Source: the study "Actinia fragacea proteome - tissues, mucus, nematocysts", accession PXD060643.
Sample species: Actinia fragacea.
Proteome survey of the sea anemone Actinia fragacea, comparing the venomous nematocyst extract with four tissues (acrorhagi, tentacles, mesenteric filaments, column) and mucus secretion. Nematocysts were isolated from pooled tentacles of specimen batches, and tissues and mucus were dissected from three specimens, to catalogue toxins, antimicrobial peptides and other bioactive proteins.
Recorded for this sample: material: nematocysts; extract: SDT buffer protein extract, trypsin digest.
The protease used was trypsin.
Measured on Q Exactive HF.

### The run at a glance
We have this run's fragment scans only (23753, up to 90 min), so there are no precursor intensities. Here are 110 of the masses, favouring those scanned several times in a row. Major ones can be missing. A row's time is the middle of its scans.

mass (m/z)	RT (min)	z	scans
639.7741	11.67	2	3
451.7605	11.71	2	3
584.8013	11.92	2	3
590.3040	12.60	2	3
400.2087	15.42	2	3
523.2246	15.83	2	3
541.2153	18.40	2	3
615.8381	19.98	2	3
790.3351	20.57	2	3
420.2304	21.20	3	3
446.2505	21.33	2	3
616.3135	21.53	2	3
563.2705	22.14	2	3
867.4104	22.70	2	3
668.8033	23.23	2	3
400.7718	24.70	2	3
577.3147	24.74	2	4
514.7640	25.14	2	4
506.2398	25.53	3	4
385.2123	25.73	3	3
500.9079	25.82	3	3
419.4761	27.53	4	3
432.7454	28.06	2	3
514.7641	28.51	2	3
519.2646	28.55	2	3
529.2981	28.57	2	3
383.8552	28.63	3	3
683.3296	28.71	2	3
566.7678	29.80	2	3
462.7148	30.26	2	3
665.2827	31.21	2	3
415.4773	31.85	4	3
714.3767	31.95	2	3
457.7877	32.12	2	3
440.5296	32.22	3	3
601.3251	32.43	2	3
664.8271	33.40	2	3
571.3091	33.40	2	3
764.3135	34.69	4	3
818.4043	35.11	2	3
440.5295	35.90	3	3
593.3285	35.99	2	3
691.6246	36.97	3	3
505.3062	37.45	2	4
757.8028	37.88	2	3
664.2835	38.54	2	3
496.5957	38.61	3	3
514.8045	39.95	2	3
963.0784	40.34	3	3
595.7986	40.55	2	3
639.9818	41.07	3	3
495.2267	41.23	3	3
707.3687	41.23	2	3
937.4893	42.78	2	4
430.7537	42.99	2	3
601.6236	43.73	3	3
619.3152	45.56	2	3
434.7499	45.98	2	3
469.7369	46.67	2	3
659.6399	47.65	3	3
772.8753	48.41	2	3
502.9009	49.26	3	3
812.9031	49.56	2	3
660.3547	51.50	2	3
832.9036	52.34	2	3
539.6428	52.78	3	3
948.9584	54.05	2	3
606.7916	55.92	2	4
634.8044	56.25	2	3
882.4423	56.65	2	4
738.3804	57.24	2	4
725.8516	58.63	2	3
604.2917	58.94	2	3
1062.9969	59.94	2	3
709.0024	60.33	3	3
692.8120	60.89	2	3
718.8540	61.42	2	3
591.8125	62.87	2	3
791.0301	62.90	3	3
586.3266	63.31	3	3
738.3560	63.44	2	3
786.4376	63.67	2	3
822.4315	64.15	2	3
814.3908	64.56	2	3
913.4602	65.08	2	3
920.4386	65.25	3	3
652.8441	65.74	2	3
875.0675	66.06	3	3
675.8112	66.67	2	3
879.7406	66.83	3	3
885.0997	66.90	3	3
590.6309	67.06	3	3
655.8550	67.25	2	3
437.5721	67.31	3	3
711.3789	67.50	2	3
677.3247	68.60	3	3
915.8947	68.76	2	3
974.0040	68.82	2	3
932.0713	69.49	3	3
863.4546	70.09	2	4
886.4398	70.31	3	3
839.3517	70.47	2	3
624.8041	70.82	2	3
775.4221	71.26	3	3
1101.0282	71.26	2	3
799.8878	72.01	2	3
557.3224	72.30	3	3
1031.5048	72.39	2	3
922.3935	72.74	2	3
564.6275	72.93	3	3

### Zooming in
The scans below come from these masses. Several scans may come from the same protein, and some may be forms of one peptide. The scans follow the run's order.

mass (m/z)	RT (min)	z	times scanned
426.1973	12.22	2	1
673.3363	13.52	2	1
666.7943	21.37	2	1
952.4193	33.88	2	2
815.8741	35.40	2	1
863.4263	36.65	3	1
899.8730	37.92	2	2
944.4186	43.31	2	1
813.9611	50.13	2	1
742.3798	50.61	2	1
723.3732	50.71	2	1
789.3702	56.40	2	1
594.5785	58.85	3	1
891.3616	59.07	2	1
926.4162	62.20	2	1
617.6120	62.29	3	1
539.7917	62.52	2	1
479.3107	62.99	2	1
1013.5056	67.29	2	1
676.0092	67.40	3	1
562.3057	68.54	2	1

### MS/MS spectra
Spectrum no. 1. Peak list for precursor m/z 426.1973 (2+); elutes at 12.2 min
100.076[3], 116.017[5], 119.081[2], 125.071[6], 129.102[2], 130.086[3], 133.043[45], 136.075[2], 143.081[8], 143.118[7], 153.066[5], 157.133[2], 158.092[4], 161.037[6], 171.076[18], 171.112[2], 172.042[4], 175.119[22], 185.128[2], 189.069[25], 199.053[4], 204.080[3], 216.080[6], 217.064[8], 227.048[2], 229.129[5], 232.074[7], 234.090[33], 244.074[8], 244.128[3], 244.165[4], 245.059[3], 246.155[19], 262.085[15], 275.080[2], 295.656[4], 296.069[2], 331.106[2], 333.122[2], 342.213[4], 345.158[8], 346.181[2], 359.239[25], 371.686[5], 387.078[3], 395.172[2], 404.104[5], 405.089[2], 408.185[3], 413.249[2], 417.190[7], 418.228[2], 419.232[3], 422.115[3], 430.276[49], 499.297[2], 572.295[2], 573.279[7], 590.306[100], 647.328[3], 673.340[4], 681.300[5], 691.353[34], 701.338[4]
Matched peaks: y1 +R 175.119; y2 +A 246.155; y3 +L 359.239; y4 +A 430.276; y5 +C[Carbamidomethyl] 590.306; y5 2+ 295.656; y6 +T 691.353; y6 2+ 346.181; b2 +C[Carbamidomethyl]T 262.085; b3 +C[Carbamidomethyl] 422.115; y1-NH3 158.092; y2-NH3 229.129; y3-NH3 342.213; y4-NH3 413.249; y5-NH3 573.279; y6-H2O 673.340; b2-H2O 244.074; b3-H2O 404.104; a1 133.043; a2 234.090; p-H2O 2+ 417.190; internal-AL-CO 157.133; internal-AL 185.128; internal-C[Carbamidomethyl]A-CO 204.080; internal-C[Carbamidomethyl]A 232.074; internal-TC[Carbamidomethyl]A 333.122; internal-C[Carbamidomethyl]AL 345.158
Call: C[Carbamidomethyl]TC[Carbamidomethyl]ALAR
Confidence: confident, 99%

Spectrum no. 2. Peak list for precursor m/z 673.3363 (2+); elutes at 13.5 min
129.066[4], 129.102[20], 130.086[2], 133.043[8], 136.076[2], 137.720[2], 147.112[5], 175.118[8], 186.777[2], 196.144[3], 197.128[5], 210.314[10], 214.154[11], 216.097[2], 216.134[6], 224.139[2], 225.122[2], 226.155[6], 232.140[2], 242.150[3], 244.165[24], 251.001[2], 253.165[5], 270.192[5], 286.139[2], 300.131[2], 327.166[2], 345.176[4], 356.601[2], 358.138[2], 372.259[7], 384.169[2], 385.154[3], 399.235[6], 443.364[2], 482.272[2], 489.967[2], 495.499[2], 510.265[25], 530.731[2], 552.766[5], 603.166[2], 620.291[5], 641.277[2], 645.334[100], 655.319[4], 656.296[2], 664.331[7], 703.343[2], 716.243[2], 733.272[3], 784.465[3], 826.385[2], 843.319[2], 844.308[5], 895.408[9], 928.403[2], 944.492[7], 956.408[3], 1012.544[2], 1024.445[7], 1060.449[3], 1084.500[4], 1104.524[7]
Matched peaks: y1 +K 147.112; y2 +P 244.165; y3 +K 372.259; y7 784.465; y8 +C[Carbamidomethyl] 944.492; y9 +C[Carbamidomethyl] 1104.524; y9 2+ 552.766; b2 +QI 242.150; b6 733.272; y1-H2O 129.102; y1-NH3 130.086; y2-H2O 226.155; b2-H2O 224.139; b2-NH3 225.122; b3-H2O 384.169; b3-NH3 385.154; b6-NH3 716.243; b7-H2O 843.319; b7-NH3 844.308; b8-H2O 956.408; b9-H2O 1084.500; a2 214.154; p-H2O 2+ 664.331; internal-GNQ 300.131; C(cam) immonium 133.043
Call: QIC[Carbamidomethyl]C[Carbamidomethyl]GNQIKPK
Confidence: probable, 90%

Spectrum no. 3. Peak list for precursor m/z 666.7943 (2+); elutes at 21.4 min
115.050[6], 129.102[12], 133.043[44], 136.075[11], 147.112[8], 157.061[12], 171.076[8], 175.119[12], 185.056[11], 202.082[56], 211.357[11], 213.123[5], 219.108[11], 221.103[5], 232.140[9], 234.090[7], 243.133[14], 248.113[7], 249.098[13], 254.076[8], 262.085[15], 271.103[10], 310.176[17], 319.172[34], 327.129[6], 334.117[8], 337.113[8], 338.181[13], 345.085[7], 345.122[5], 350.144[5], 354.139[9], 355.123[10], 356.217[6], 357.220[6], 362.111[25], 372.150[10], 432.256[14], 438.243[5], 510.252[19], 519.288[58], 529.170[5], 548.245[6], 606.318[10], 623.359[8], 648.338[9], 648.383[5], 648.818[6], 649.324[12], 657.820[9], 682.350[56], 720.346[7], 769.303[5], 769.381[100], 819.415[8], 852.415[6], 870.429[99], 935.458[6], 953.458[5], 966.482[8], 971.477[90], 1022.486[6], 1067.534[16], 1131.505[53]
Matched peaks: y1 +R 175.119; y2 +G 232.140; y3 +S 319.172; y4 +I 432.256; y5 +S 519.288; y6 +Y 682.350; y7 +S 769.381; y8 +T 870.429; y9 +T 971.477; y10 +C[Carbamidomethyl] 1131.505; b2 +SN 202.082; b3 +C[Carbamidomethyl] 362.111; y8-H2O 852.415; y9-H2O 953.458; b2-NH3 185.056; b3-NH3 345.085; a3 334.117; internal-C[Carbamidomethyl]T-CO 234.090; internal-C[Carbamidomethyl]T 262.085; C(cam) immonium 133.043; Y immonium 136.075
Call: SNC[Carbamidomethyl]TTSYSISGR
Confidence: confident, 99%

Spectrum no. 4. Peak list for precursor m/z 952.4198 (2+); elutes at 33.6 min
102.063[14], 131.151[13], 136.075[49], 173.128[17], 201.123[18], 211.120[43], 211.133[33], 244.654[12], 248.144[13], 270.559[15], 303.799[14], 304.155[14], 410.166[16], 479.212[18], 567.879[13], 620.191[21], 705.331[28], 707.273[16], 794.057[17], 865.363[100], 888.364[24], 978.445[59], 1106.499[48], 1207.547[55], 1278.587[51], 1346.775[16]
Matched peaks: y6 705.331; y7 +C[Carbamidomethyl] 865.363; y8 +I 978.445; y9 +Q 1106.499; y10 +T 1207.547; y11 +A 1278.587; b2 +VT 201.123; b4 +YD 479.212; a2 173.128; Y immonium 136.075
Call: VTYDM[Oxidation]ATQIC[Carbamidomethyl]C[Carbamidomethyl]GNQVK
Confidence: confident, 99%

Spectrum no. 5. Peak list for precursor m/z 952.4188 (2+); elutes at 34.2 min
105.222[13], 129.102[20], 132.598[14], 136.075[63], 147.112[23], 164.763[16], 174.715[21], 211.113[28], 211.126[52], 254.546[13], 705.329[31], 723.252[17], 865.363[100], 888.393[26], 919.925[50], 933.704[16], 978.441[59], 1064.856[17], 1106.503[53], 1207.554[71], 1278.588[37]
Same precursor as scan 4. Shared peaks include scan 4's y6, y7, y8, y9, y10 and y11.
Matched peaks: y1 +K 147.112; y6 705.329; y7 +C[Carbamidomethyl] 865.363; y8 +I 978.441; y9 +Q 1106.503; y10 +T 1207.554; y11 +A 1278.588; y1-H2O 129.102; Y immonium 136.075
Call: VTYDM[Oxidation]ATQIC[Carbamidomethyl]C[Carbamidomethyl]GNQVK
Confidence: probable, 90%

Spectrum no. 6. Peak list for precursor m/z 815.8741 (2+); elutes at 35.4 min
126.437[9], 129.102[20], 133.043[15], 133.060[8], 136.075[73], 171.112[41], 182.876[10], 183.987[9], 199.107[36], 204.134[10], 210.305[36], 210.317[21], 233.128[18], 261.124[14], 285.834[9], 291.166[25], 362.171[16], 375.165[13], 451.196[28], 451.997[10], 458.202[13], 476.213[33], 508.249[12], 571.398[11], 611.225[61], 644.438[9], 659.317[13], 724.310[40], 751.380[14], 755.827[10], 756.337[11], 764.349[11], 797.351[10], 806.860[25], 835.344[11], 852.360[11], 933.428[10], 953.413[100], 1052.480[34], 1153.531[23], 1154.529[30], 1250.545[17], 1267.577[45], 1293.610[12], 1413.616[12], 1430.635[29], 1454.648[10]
Matched peaks: y2 +GK 204.134; y3 +S 291.166; y4 +C[Carbamidomethyl] 451.196; y5 +C[Carbamidomethyl] 611.225; y6 +I 724.310; y7 +Q 852.360; y8 +T 953.413; y9 +V 1052.480; y10 +T 1153.531; y11 +N 1267.577; y12 +Y 1430.635; y13 2+ +P 764.349; b2 +TP 199.107; b3 +Y 362.171; b4 +N 476.213; y1-H2O 129.102; y7-NH3 835.344; y11-NH3 1250.545; y12-NH3 1413.616; y13-NH3 2+ 755.827; b4-H2O 458.202; a2 171.112; internal-PY-CO 233.128; internal-PY 261.124; internal-PYN 375.165; C(cam) immonium 133.043; Y immonium 136.075; y10 13C 1154.529
Call: TPYNTVTQIC[Carbamidomethyl]C[Carbamidomethyl]SGK picked at isotope +2
Confidence: confident, 99%

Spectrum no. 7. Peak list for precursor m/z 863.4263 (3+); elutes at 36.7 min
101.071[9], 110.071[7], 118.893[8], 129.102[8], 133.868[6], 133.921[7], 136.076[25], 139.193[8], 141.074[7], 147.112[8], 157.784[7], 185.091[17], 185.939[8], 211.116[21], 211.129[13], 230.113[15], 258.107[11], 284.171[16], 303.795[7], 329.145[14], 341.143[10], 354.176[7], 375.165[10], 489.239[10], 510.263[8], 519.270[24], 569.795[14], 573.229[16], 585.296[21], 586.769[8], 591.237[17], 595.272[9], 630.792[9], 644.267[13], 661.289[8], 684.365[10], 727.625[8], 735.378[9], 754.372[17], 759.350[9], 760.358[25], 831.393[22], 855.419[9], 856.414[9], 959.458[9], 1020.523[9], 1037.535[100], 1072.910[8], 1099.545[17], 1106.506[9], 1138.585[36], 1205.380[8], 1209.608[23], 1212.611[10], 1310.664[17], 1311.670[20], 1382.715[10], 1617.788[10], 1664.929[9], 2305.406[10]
Matched peaks: y1 +K 147.112; y2 +H 284.171; y5 +SVD 585.296; y6 +V 684.365; y9 +PQQ 1037.535; y9 2+ 519.270; y10 +T 1138.585; y10 2+ 569.795; y11 +A 1209.608; y12 +T 1310.664; b2 +QT 230.113; b10 1106.506; y1-H2O 129.102; y9-H2O 2+ 510.263; b3-H2O 375.165; b5-NH3 591.237; b6-H2O 661.289; b7-H2O 760.358; b8-H2O 831.393; b9-H2O 959.458; a1 101.071; internal-QE 258.107; internal-AQE 329.145; internal-PQQ 354.176; H immonium 110.071; Y immonium 136.076; y12 13C 1311.670
Call: QTYNTAVAQETATATPQQVSVDHK
Confidence: probable, 90%

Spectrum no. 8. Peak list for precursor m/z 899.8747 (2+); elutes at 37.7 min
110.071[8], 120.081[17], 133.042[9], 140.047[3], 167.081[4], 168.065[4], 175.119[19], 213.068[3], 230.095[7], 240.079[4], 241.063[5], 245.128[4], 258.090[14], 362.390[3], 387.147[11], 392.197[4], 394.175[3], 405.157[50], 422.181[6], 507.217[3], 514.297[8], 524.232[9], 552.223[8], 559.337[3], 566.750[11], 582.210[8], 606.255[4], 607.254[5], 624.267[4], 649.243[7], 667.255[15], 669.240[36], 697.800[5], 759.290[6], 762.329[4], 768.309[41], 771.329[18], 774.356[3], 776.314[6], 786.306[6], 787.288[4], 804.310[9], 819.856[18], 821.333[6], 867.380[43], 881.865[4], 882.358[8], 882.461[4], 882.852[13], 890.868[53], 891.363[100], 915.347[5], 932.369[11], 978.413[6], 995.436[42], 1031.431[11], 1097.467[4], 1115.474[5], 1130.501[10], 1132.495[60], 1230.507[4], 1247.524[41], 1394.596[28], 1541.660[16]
Matched peaks: y1 +R 175.119; y3 +SC[Carbamidomethyl] 422.181; y4 +C[Carbamidomethyl] 582.210; y5 +S 669.240; y6 +V 768.309; y7 +V 867.380; y8 +Q 995.436; y9 +H 1132.495; y9 2+ 566.750; y10 +D 1247.524; y10 2+ 624.267; y11 +F 1394.596; y11 2+ 697.800; y12 +F 1541.660; y12 2+ 771.329; y13 2+ +P 819.856; b2 +C[Carbamidomethyl]P 258.090; b3 +F 405.157; b4 +F 552.223; b5 +D 667.255; b6 +H 804.310; b7 +Q 932.369; b8 +V 1031.431; b9 +V 1130.501; y8-NH3 978.413; y9-NH3 1115.474; y10-NH3 1230.507; y12-H2O 2+ 762.329; b2-H2O 240.079; b3-H2O 387.147; b5-H2O 649.243; b6-H2O 786.306; b7-NH3 915.347; b8-H2O 2+ 507.217; a1 133.042; a2 230.095; a4 524.232; a6 776.314; p-H2O 2+ 890.868; p-NH3 2+ 891.363; internal-PF 245.128; internal-PFF 392.197; H immonium 110.071; F immonium 120.081
Call: C[Carbamidomethyl]PFFDHQVVSC[Carbamidomethyl]SC[Carbamidomethyl]R
Confidence: confident, 99%

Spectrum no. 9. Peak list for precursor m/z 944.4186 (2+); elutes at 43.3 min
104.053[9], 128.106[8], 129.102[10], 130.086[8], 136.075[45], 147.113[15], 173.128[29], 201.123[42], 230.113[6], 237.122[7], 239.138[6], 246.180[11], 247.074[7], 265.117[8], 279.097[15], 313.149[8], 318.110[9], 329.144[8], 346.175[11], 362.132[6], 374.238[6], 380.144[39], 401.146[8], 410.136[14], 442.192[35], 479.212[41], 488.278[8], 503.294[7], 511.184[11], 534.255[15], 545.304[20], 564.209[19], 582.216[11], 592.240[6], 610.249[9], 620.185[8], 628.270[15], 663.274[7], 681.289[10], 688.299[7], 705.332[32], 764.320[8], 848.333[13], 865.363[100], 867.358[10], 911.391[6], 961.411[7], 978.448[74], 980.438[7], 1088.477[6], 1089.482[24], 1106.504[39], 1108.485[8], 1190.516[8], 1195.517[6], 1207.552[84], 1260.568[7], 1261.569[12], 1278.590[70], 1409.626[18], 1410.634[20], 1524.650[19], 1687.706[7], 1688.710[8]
Relative to scan 5, the neutral mass is about 16.00 Da lighter. Recurring here: that scan's y1, y6, y7, y8, y9, y10 and y11.
Matched peaks: y1 +K 147.113; y2 +V 246.180; y3 +Q 374.238; y4 +N 488.278; y5 +G 545.304; y6 +C[Carbamidomethyl] 705.332; y7 +C[Carbamidomethyl] 865.363; y8 +I 978.448; y9 +Q 1106.504; y10 +T 1207.552; y11 +A 1278.590; y12 +M 1409.626; y13 +D 1524.650; y14 +Y 1687.706; b2 +VT 201.123; b4 +YD 479.212; b5 +M 610.249; b6 +A 681.289; y1-H2O 129.102; y1-NH3 130.086; y6-NH3 688.299; y7-NH3 848.333; y8-NH3 961.411; y9-NH3 1089.482; y10-NH3 1190.516; y11-H2O 1260.568; y11-NH3 1261.569; b3-H2O 346.175; b5-H2O 592.240; b6-H2O 663.274; b7-H2O 764.320; a2 173.128; internal-TQ 230.113; internal-TY-CO 237.122; internal-DM 247.074; internal-TY 265.117; internal-YD 279.097; internal-DMA 318.110; internal-TYD-H2O 362.132; internal-TYD 380.144; internal-YDM 410.136; internal-TYDM 511.184; M immonium 104.053; Y immonium 136.075; y12 13C 1410.634; y14 13C 1688.710
Call: VTYDMATQIC[Carbamidomethyl]C[Carbamidomethyl]GNQVK
Confidence: probable, 90%

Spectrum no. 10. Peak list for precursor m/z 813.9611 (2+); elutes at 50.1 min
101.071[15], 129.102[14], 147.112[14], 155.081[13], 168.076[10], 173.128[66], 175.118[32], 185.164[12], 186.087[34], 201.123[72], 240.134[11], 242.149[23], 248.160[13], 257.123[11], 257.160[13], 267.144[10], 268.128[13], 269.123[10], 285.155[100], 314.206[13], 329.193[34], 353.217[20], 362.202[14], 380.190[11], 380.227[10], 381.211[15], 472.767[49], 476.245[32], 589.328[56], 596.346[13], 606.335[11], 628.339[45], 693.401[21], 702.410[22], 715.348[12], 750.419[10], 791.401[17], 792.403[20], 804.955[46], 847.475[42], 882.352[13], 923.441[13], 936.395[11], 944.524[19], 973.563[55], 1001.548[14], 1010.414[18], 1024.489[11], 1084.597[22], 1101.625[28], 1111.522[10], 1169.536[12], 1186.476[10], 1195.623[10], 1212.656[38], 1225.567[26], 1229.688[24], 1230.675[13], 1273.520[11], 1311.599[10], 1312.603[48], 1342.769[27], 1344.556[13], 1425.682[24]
Matched peaks: y1 +K 147.112; y2 +T 248.160; y3 +N 362.202; y4 +N 476.245; y5 +L 589.328; y6 +I 702.410; y9 +GTL 973.563; y10 +Q 1101.625; y11 +Q 1229.688; y12 +I 1342.769; b2 +QG 186.087; b3 +V 285.155; y1-H2O 129.102; y10-NH3 1084.597; y11-NH3 1212.656; y11-H2O 2+ 606.335; b2-H2O 168.076; b3-H2O 267.144; b3-NH3 268.128; b4-H2O 380.227; b4-NH3 381.211; a1 101.071; a3 257.160; p-H2O 2+ 804.955; internal-IQ 242.149; internal-QQ 257.123
Call: QGVIQQGTLILNNTK
Confidence: confident, 99%

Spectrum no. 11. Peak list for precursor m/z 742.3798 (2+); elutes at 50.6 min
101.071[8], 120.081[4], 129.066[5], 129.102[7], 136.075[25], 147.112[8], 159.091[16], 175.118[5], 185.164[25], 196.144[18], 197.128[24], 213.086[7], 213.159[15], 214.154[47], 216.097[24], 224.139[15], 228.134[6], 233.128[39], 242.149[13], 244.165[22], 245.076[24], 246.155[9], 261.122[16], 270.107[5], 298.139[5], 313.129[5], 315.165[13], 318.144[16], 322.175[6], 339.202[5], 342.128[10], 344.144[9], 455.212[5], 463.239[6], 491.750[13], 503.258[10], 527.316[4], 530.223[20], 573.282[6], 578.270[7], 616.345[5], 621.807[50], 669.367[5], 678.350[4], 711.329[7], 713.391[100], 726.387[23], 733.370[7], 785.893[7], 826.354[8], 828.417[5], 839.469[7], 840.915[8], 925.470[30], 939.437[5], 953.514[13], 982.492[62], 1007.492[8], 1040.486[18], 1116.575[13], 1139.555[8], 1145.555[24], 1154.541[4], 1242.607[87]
Matched peaks: y1 +R 175.118; y2 +A 246.155; y4 +QE 503.258; y5 +L 616.345; y6 +P 713.391; y7 +D 828.417; y8 +P 925.470; y8 2+ 463.239; y9 +G 982.492; y9 2+ 491.750; y10 +Y 1145.555; y10 2+ 573.282; y11 +P 1242.607; y11 2+ 621.807; y12 2+ +L 678.350; b2 +QL 242.149; b3 +P 339.202; b2-H2O 224.139; b3-NH3 322.175; a1 101.071; a2 214.154; p-H2O 2+ 733.370; internal-PD 213.086; internal-PY-CO 233.128; internal-PY 261.122; internal-GPD 270.107; internal-PYG 318.144; internal-PYGPD 530.223; Y immonium 136.075
Call: QLPYGPDPLQEAR
Confidence: confident, 99%

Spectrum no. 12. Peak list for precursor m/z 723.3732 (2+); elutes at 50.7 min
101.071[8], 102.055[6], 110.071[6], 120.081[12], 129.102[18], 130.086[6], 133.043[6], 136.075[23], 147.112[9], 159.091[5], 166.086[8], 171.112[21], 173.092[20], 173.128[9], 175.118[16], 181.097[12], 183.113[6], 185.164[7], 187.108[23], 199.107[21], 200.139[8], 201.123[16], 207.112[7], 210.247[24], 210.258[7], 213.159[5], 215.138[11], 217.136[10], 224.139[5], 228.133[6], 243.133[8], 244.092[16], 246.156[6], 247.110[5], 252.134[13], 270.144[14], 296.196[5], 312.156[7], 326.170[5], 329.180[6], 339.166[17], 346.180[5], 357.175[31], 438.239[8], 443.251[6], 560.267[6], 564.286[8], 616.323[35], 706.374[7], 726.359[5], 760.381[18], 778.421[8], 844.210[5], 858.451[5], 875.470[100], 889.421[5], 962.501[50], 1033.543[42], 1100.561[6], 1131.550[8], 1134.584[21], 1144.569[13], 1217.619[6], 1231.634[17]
Matched peaks: y1 +R 175.118; y3 +GN 346.180; y5 +FA 564.286; y7 +TL 778.421; y8 +P 875.470; y8 2+ 438.239; y9 +S 962.501; y10 +A 1033.543; y11 +T 1134.584; y12 +P 1231.634; y12 2+ 616.323; b3 +DVP 312.156; b11 1100.561; y8-NH3 858.451; a2 187.108; internal-PT-CO 171.112; internal-TA 173.092; internal-PT-H2O 181.097; internal-PT 199.107; internal-TL 215.138; internal-PTA-H2O 252.134; internal-PTA 270.144; internal-PTAS 357.175; F immonium 120.081
Call: DVPTASPTLFAGNR
Confidence: confident, 99%

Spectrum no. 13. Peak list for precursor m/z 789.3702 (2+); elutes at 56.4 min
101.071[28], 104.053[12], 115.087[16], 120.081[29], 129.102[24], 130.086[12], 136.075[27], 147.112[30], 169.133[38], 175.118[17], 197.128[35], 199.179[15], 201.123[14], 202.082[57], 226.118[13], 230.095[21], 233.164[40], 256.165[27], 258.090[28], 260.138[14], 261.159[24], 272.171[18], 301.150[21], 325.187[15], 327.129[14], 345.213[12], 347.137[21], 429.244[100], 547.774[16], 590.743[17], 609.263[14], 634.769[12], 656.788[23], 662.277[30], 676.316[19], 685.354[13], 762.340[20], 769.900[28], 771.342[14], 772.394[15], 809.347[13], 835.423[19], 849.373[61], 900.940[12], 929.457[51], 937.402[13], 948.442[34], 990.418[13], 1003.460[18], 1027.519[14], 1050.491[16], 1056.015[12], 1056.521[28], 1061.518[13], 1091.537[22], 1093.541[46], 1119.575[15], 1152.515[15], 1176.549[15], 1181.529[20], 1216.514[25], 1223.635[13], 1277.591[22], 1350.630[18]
Matched peaks: y1 +K 147.112; y4 +PQG 429.244; y7 +SMD 762.340; y8 +S 849.373; y9 +V 948.442; y10 +L 1061.518; y11 +D 1176.549; y12 +T 1277.591; b2 +SN 202.082; b3 +V 301.150; y1-H2O 129.102; y1-NH3 130.086; Q immonium 101.071; M immonium 104.053
Call: SNVTDLVSSMDPQGK
Confidence: probable, 90%

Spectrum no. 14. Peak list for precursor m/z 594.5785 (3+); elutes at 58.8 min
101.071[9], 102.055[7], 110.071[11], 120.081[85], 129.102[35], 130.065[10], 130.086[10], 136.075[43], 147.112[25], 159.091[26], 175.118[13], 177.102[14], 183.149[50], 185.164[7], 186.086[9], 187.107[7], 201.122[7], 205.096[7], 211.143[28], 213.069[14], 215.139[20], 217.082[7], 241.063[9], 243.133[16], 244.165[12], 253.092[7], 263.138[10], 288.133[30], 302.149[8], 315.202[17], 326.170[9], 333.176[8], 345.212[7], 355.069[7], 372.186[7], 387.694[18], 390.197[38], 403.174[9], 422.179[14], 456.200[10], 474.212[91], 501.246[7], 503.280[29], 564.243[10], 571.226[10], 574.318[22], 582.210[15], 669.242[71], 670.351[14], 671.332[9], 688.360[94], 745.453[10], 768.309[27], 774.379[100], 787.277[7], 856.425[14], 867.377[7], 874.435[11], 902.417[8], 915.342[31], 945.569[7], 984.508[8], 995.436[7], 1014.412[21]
Against scan 8, this peptide measures about 17.02 Da lighter. Shared peaks include scan 8's y1, y3, y4, y5, y6, y7 and y8. Moved by the same mass: that scan's b2 to 241.063, b6 to 787.277, b7 to 915.342, b8 to 1014.412.
Matched peaks: y1 +R 175.118; y3 +SC[Carbamidomethyl] 422.179; y4 +C[Carbamidomethyl] 582.210; y5 +S 669.242; y6 +V 768.309; y7 +V 867.377; y8 +Q 995.436; b2 +C[Pyro-carbamidomethyl]P 241.063; b6 787.277; b7 +Q 915.342; b8 +V 1014.412; a2 213.069; Q immonium 101.071; H immonium 110.071; F immonium 120.081
Call: C[Pyro-carbamidomethyl]PFFDHQVVSC[Carbamidomethyl]SC[Carbamidomethyl]R
Confidence: likely, 75%

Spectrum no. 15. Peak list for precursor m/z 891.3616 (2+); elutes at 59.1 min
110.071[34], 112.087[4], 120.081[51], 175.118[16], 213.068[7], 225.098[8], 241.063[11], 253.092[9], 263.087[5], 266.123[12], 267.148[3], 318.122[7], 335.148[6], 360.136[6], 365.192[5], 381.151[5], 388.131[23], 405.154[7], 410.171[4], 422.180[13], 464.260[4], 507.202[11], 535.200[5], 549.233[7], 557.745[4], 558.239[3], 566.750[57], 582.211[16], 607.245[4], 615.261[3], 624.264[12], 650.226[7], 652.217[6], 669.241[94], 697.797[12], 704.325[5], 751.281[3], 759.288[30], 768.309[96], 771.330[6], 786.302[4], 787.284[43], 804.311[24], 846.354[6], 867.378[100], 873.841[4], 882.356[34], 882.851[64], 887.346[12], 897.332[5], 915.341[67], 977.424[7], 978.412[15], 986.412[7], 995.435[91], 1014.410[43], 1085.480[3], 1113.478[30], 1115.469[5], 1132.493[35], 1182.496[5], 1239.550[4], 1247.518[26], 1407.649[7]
Against scan 8, this peptide measures about 17.03 Da lighter. The peaks in common include that scan's y7, y8, y9, y9 2+, y10, y10 2+, y11 2+ and y12 2+. Shifted by that mass: scan 8's b2 to 241.063, b3 to 388.131, b4 to 535.200, b5 to 650.226, b6 to 787.284.
Matched peaks: y1 +R 175.118; y2 +C[Carbamidomethyl] 335.148; y3 +S 422.180; y4 +C[Carbamidomethyl] 582.211; y5 +S 669.241; y6 +V 768.309; y7 +V 867.378; y8 +Q 995.435; y9 +H 1132.493; y9 2+ 566.750; y10 +D 1247.518; y10 2+ 624.264; y11 2+ +F 697.797; y12 2+ +F 771.330; b2 +C[Pyro-carbamidomethyl]P 241.063; b3 +F 388.131; b4 +F 535.200; b5 +D 650.226; b6 +H 787.284; b7 +Q 915.341; b8 +V 1014.410; b9 +V 1113.478; b13 2+ 804.311; y2-NH3 318.122; y3-NH3 405.154; y5-NH3 652.217; y6-NH3 751.281; y8-H2O 977.424; y8-NH3 978.412; y9-NH3 1115.469; y9-H2O 2+ 557.745; y9-NH3 2+ 558.239; y10-H2O 2+ 615.261; b7-H2O 897.332; b10-H2O 1182.496; a2 213.068; a3 360.136; a4 507.202; a6 759.288; a7 887.346; a8 986.412; a9 1085.480; p-H2O 2+ 882.356; p-NH3 2+ 882.851; internal-DH-CO 225.098; internal-DH 253.092; internal-HQ 266.123; internal-HQV 365.192; internal-DHQ 381.151; internal-FFD 410.171; internal-HQVV 464.260; H immonium 110.071; R-NH3 immonium 112.087; F immonium 120.081
Call: C[Pyro-carbamidomethyl]PFFDHQVVSC[Carbamidomethyl]SC[Carbamidomethyl]R
Confidence: likely, 75%

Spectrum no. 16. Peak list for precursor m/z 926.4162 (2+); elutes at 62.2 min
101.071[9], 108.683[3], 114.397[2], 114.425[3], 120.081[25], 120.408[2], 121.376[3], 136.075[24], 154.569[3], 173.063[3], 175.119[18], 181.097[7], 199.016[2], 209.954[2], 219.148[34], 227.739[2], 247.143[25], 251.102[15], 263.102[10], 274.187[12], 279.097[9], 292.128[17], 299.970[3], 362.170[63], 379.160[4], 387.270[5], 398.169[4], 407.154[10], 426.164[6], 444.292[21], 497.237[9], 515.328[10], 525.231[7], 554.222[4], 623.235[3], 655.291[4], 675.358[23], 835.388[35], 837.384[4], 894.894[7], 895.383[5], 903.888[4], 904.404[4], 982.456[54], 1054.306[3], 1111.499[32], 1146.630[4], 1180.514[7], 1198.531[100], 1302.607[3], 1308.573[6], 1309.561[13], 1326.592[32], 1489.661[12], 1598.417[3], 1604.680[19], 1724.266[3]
Matched peaks: y1 +R 175.119; y2 +V 274.187; y3 +I 387.270; y4 +G 444.292; y5 +A 515.328; y6 +C[Carbamidomethyl] 675.358; y7 +C[Carbamidomethyl] 835.388; y8 +F 982.456; y9 +E 1111.499; y10 +S 1198.531; y11 +Q 1326.592; y12 +Y 1489.661; y13 +D 1604.680; b2 +VF 247.143; b3 +D 362.170; b4 +Y 525.231; y10-H2O 1180.514; y11-H2O 1308.573; y11-NH3 1309.561; y11-NH3 2+ 655.291; a2 219.148; a4 497.237; internal-DY-CO 251.102; internal-FD 263.102; internal-DY 279.097; internal-YQ 292.128; internal-YQS 379.160; internal-DYQ 407.154; internal-FDY 426.164; internal-FDYQ 554.222; Q immonium 101.071; F immonium 120.081; Y immonium 136.075
Call: VFDYQSEFC[Carbamidomethyl]C[Carbamidomethyl]AGIVR picked at isotope +1
Confidence: confident, 99%

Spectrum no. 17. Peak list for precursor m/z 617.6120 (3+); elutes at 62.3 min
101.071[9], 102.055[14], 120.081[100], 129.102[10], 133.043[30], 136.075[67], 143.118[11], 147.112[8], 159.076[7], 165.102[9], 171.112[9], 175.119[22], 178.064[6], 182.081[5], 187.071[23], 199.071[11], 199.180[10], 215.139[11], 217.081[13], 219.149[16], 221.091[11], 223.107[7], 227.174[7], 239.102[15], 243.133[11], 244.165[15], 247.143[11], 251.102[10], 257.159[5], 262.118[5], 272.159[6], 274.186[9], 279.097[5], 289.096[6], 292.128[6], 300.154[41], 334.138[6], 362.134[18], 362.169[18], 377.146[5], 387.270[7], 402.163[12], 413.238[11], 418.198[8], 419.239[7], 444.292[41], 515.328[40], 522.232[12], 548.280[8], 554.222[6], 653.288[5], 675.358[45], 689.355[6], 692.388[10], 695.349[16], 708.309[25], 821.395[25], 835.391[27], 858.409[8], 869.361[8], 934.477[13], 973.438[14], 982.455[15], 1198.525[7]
Matched peaks: y1 +R 175.119; y2 +V 274.186; y3 +I 387.270; y4 +G 444.292; y5 +A 515.328; y6 +C[Carbamidomethyl] 675.358; y7 +C[Carbamidomethyl] 835.391; y7 2+ 418.198; y8 +F 982.455; y10 +SE 1198.525; b2 +VF 247.143; b3 +D 362.169; b5 +YQ 653.288; b7 +SE 869.361; y2-NH3 257.159; a2 219.149; internal-GI-CO 143.118; internal-GI 171.112; internal-SE-H2O 199.071; internal-SE 217.081; internal-DY-CO 251.102; internal-DY 279.097; internal-C[Carbamidomethyl]AG 289.096; internal-YQ 292.128; internal-FDYQ 554.222; Q immonium 101.071; E immonium 102.055; F immonium 120.081; C(cam) immonium 133.043; Y immonium 136.075
Call: VFDYQSEFC[Carbamidomethyl]C[Carbamidomethyl]AGIVR
Confidence: confident, 99%
Probable co-eluting peptide: DALLLWC[Carbamidomethyl]QSK, 2+, precursor 617.32. Ions: y1 147.112; b2 187.071; b3 300.154; b4 413.238; y4 522.232; y5 708.309; y6 821.395; y7 934.477

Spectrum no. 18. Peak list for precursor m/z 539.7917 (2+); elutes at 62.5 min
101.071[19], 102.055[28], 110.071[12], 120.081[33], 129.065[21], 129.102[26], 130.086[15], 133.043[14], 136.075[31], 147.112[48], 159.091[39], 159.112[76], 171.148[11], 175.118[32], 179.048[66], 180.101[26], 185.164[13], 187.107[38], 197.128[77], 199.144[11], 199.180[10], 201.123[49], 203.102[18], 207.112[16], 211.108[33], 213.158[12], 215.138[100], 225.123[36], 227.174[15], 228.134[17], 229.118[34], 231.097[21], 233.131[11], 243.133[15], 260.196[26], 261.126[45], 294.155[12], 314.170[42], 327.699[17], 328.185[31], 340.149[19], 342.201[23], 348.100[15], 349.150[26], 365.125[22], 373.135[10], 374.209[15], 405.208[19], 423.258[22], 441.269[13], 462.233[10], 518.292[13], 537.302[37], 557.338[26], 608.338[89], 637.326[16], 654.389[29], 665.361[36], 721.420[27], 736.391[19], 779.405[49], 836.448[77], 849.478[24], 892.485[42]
Matched peaks: y1 +K 147.112; y2 +L 260.196; y3 +Y 423.258; y4 +N 537.302; y5 +A 608.338; y6 +L 721.420; y7 +D 836.448; b2 +EL 243.133; y1-H2O 129.102; y1-NH3 130.086; b2-H2O 225.123; b3-H2O 340.149; a1 102.055; a2 215.138; internal-LDL 342.201; internal-ANY 349.150; internal-LANY 462.233; Y immonium 136.075
Call: ELDLANYLK
Confidence: confident, 99%

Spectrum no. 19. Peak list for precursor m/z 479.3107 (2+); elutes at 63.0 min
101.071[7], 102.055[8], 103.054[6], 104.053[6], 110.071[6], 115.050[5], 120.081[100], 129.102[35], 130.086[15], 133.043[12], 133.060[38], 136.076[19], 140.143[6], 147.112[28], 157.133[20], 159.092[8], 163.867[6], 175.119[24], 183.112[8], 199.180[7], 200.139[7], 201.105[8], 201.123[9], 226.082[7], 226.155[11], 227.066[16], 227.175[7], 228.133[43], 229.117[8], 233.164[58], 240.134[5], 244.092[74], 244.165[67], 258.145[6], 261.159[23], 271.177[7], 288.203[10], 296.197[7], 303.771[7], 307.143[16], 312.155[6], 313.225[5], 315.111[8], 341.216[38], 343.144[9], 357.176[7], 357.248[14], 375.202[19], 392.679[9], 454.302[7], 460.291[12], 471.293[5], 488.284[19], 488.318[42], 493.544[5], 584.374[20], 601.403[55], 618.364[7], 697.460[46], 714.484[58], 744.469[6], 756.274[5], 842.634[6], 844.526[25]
Matched peaks: y1 +K 147.112; y2 +P 244.165; y3 +L 357.248; y5 +NI 584.374; y6 +I 697.460; y7 +F 844.526; b2 +IF 261.159; b4 +IN 488.284; y1-H2O 129.102; y1-NH3 130.086; y2-H2O 226.155; a2 233.164; a4 460.291; internal-INI 341.216; internal-FIN 375.202; internal-INIL 454.302; F immonium 120.081
Call: IFINILPK
Confidence: confident, 99%
Probable co-eluting peptide: DQLLSILR, 2+, precursor 479.29. Ions: y1 175.119; b2 244.092; y2 288.203; b3 357.176; y4 488.318; y5 601.403; y6 714.484

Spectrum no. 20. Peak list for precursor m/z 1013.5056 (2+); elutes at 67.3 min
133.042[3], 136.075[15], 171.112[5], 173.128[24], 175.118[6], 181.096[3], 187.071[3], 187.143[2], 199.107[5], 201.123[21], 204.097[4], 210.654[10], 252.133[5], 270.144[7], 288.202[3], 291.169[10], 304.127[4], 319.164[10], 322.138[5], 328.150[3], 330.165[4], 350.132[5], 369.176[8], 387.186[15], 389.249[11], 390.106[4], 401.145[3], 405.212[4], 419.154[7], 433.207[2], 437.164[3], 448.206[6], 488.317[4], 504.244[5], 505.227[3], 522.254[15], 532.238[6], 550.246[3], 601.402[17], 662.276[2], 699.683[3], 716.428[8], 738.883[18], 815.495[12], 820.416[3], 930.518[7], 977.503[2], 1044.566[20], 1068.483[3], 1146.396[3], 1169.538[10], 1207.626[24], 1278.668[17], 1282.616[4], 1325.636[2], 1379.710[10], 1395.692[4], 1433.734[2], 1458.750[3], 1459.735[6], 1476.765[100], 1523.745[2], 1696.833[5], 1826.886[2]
Matched peaks: y1 +R 175.118; y2 +I 288.202; y3 +T 389.249; y4 +V 488.317; y5 +L 601.402; y6 +D 716.428; y7 +V 815.495; y8 +D 930.518; y9 +N 1044.566; y10 +Y 1207.626; y11 +A 1278.668; y12 +T 1379.710; y13 +P 1476.765; y13 2+ 738.883; y14 2+ +Y 820.416; y15 +G 1696.833; b2 +SI 201.123; b3 +E 330.165; b4 +G 387.186; b5 +Y 550.246; y13-H2O 1458.750; y13-NH3 1459.735; b4-H2O 369.176; b5-H2O 532.238; a2 173.128; a5 522.254; internal-PT-CO 171.112; internal-PT-H2O 181.096; internal-EG 187.071; internal-PT 199.107; internal-PTA-H2O 252.133; internal-PTA 270.144; internal-EGY 350.132; internal-YPTA 433.207; internal-PTAYND 662.276; Y immonium 136.075
Call: SIEGYPTAYNDVDLVTIR
Confidence: confident, 99%

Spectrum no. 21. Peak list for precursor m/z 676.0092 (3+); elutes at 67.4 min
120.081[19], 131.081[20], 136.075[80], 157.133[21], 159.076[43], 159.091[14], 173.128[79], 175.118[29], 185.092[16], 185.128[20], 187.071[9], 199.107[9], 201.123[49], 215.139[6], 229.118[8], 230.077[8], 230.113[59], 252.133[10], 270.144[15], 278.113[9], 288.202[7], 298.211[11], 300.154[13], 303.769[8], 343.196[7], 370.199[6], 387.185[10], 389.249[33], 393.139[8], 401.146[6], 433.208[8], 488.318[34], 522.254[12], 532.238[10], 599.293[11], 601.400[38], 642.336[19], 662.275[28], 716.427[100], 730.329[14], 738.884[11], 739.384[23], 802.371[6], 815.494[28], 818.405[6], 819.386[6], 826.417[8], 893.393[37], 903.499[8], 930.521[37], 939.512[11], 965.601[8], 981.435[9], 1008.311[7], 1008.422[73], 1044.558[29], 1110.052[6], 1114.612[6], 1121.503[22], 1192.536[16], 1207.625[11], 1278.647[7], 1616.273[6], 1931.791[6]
Same neutral mass as scan 20, at another charge and at about the same time. Shared peaks include that scan's y4, y5, y6, y7, y8, y9, y10 and y13 2+.
Matched peaks: y1 +R 175.118; y2 +I 288.202; y3 +T 389.249; y4 +V 488.318; y5 +L 601.400; y6 +D 716.427; y7 +V 815.494; y8 +D 930.521; y9 +N 1044.558; y10 +Y 1207.625; y13 2+ +PTA 738.884; b2 +SI 201.123; b4 +EG 387.185; b8 819.386; b5-H2O 532.238; a2 173.128; internal-EG 187.071; internal-PT 199.107; internal-TI 215.139; internal-DL 229.118; internal-ND 230.077; internal-PTA-H2O 252.133; internal-PTA 270.144; internal-YN 278.113; internal-IEG 300.154; internal-YND 393.139; internal-YPTA 433.208; internal-PTAYND 662.275; Y immonium 136.075
Call: SIEGYPTAYNDVDLVTIR
Confidence: confident, 99%
Probable co-eluting peptide: SAALDYMNYFR, 2+, precursor 675.81. Ions: b2 159.076; b3 230.113; b4 343.196; y4 599.293; y5 730.329; y6 893.393; y7 1008.422; y8 1121.503; y9 1192.536

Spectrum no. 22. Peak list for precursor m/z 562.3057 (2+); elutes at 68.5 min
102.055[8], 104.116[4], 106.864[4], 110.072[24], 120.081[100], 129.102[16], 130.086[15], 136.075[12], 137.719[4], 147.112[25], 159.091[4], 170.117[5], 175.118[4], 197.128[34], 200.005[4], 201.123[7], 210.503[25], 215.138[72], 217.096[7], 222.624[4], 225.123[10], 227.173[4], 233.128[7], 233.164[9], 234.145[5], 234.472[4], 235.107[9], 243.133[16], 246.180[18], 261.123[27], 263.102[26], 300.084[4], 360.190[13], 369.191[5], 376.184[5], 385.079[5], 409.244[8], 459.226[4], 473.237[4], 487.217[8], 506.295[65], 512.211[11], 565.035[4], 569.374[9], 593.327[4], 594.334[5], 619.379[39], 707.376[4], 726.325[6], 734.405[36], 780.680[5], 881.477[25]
Matched peaks: y1 +K 147.112; y2 +V 246.180; y3 +Y 409.244; y4 +P 506.295; y5 +L 619.379; y6 +D 734.405; y7 +F 881.477; b2 +EL 243.133; y1-H2O 129.102; y1-NH3 130.086; b2-H2O 225.123; b4-H2O 487.217; a1 102.055; a2 215.138; internal-PY-CO 233.128; internal-FD-CO 235.107; internal-PY 261.123; internal-FD 263.102; internal-PYV 360.190; internal-LFD 376.184; internal-FDLP 473.237; F immonium 120.081; Y immonium 136.075
Call: ELFDLPYVK
Confidence: confident, 99%

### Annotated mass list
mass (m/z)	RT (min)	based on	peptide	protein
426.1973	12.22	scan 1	C[Carbamidomethyl]TC[Carbamidomethyl]ALAR	Macrophage scavenger receptor types I and II-like (A0A6P8HUD5)
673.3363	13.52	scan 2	QIC[Carbamidomethyl]C[Carbamidomethyl]GNQIKPK	Galaxin-like (A0A6P8H1B7)
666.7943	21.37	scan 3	SNC[Carbamidomethyl]TTSYSISGR	Macrophage scavenger receptor types I and II-like (A0A6P8HUD5)
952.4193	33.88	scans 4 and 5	VTYDM[Oxidation]ATQIC[Carbamidomethyl]C[Carbamidomethyl]GNQVK	Galaxin-like (A0A6P8H1B7)
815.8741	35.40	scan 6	TPYNTVTQIC[Carbamidomethyl]C[Carbamidomethyl]SGK picked at isotope +2	Galaxin-like (A0A6P8H1B7)
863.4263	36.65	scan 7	QTYNTAVAQETATATPQQVSVDHK	Enhancer of mRNA-decapping protein 4-like isoform X1 (A0A6P8H813)
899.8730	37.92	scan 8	C[Carbamidomethyl]PFFDHQVVSC[Carbamidomethyl]SC[Carbamidomethyl]R	Macrophage scavenger receptor types I and II-like (A0A6P8HUD5)
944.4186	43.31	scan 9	VTYDMATQIC[Carbamidomethyl]C[Carbamidomethyl]GNQVK	Galaxin-like (A0A6P8H1B7)
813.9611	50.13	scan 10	QGVIQQGTLILNNTK	FACT complex subunit (A0A6P8IT75)
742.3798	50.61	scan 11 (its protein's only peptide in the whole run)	QLPYGPDPLQEAR	NADH dehydrogenase [ubiquinone] 1 beta subcomplex subunit 4 (A0A6P8HQC1) (rests on one peptide)
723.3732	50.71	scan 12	DVPTASPTLFAGNR	von Willebrand factor A domain-containing protein 5A-like (A0A6P8IY95)
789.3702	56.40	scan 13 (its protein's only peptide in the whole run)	SNVTDLVSSMDPQGK	Dynamin-like GTPase OPA1, mitochondrial (A0A6P8INH0) (rests on one peptide)
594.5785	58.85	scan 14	C[Pyro-carbamidomethyl]PFFDHQVVSC[Carbamidomethyl]SC[Carbamidomethyl]R (uncertain)	Macrophage scavenger receptor types I and II-like (A0A6P8HUD5), if the peptide is right
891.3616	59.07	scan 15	C[Pyro-carbamidomethyl]PFFDHQVVSC[Carbamidomethyl]SC[Carbamidomethyl]R (uncertain)	Macrophage scavenger receptor types I and II-like (A0A6P8HUD5), if the peptide is right
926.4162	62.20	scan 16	VFDYQSEFC[Carbamidomethyl]C[Carbamidomethyl]AGIVR picked at isotope +1	Galaxin-like (A0A6P8H1B7)
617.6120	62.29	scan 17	VFDYQSEFC[Carbamidomethyl]C[Carbamidomethyl]AGIVR	Galaxin-like (A0A6P8H1B7)
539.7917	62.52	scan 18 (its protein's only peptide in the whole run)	ELDLANYLK	Nucleotide pyrophosphatase/phosphodiesterase-like (A0A6P8I8D9) (rests on one peptide)
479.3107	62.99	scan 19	IFINILPK	Serine/threonine kinase-like domain-containing protein STKLD1 (A0A6P8I0I4)
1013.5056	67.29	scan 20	SIEGYPTAYNDVDLVTIR	Isocitrate dehydrogenase [NAD] subunit, mitochondrial (A0A6P8J9X2)
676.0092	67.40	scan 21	SIEGYPTAYNDVDLVTIR	Isocitrate dehydrogenase [NAD] subunit, mitochondrial (A0A6P8J9X2)
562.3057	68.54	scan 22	ELFDLPYVK	Serine/threonine kinase-like domain-containing protein STKLD1 (A0A6P8I0I4)

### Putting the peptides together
- Scans 1, 3 and 8: 3 peptides of Macrophage scavenger receptor types I and II-like (LOC116295359, A0A6P8HUD5, Actinia tenebrosa). These scans cover residues 116-129, 133-144 and 148-154 of its 174 residues. Scans 14 and 15 may belong here too.
- Scans 2, 4, 5, 6, 9, 16 and 17: 4 peptides of Galaxin-like (LOC116287648, A0A6P8H1B7, Actinia tenebrosa). These scans cover residues 3-13, 266-281, 295-309 and 321-334 of its 590 residues.
- Scans 19 and 22: 2 peptides of Serine/threonine kinase-like domain-containing protein STKLD1 (LOC116294856, A0A6P8I0I4, Actinia tenebrosa). These scans cover residues 261-269 and 372-379 of its 661 residues.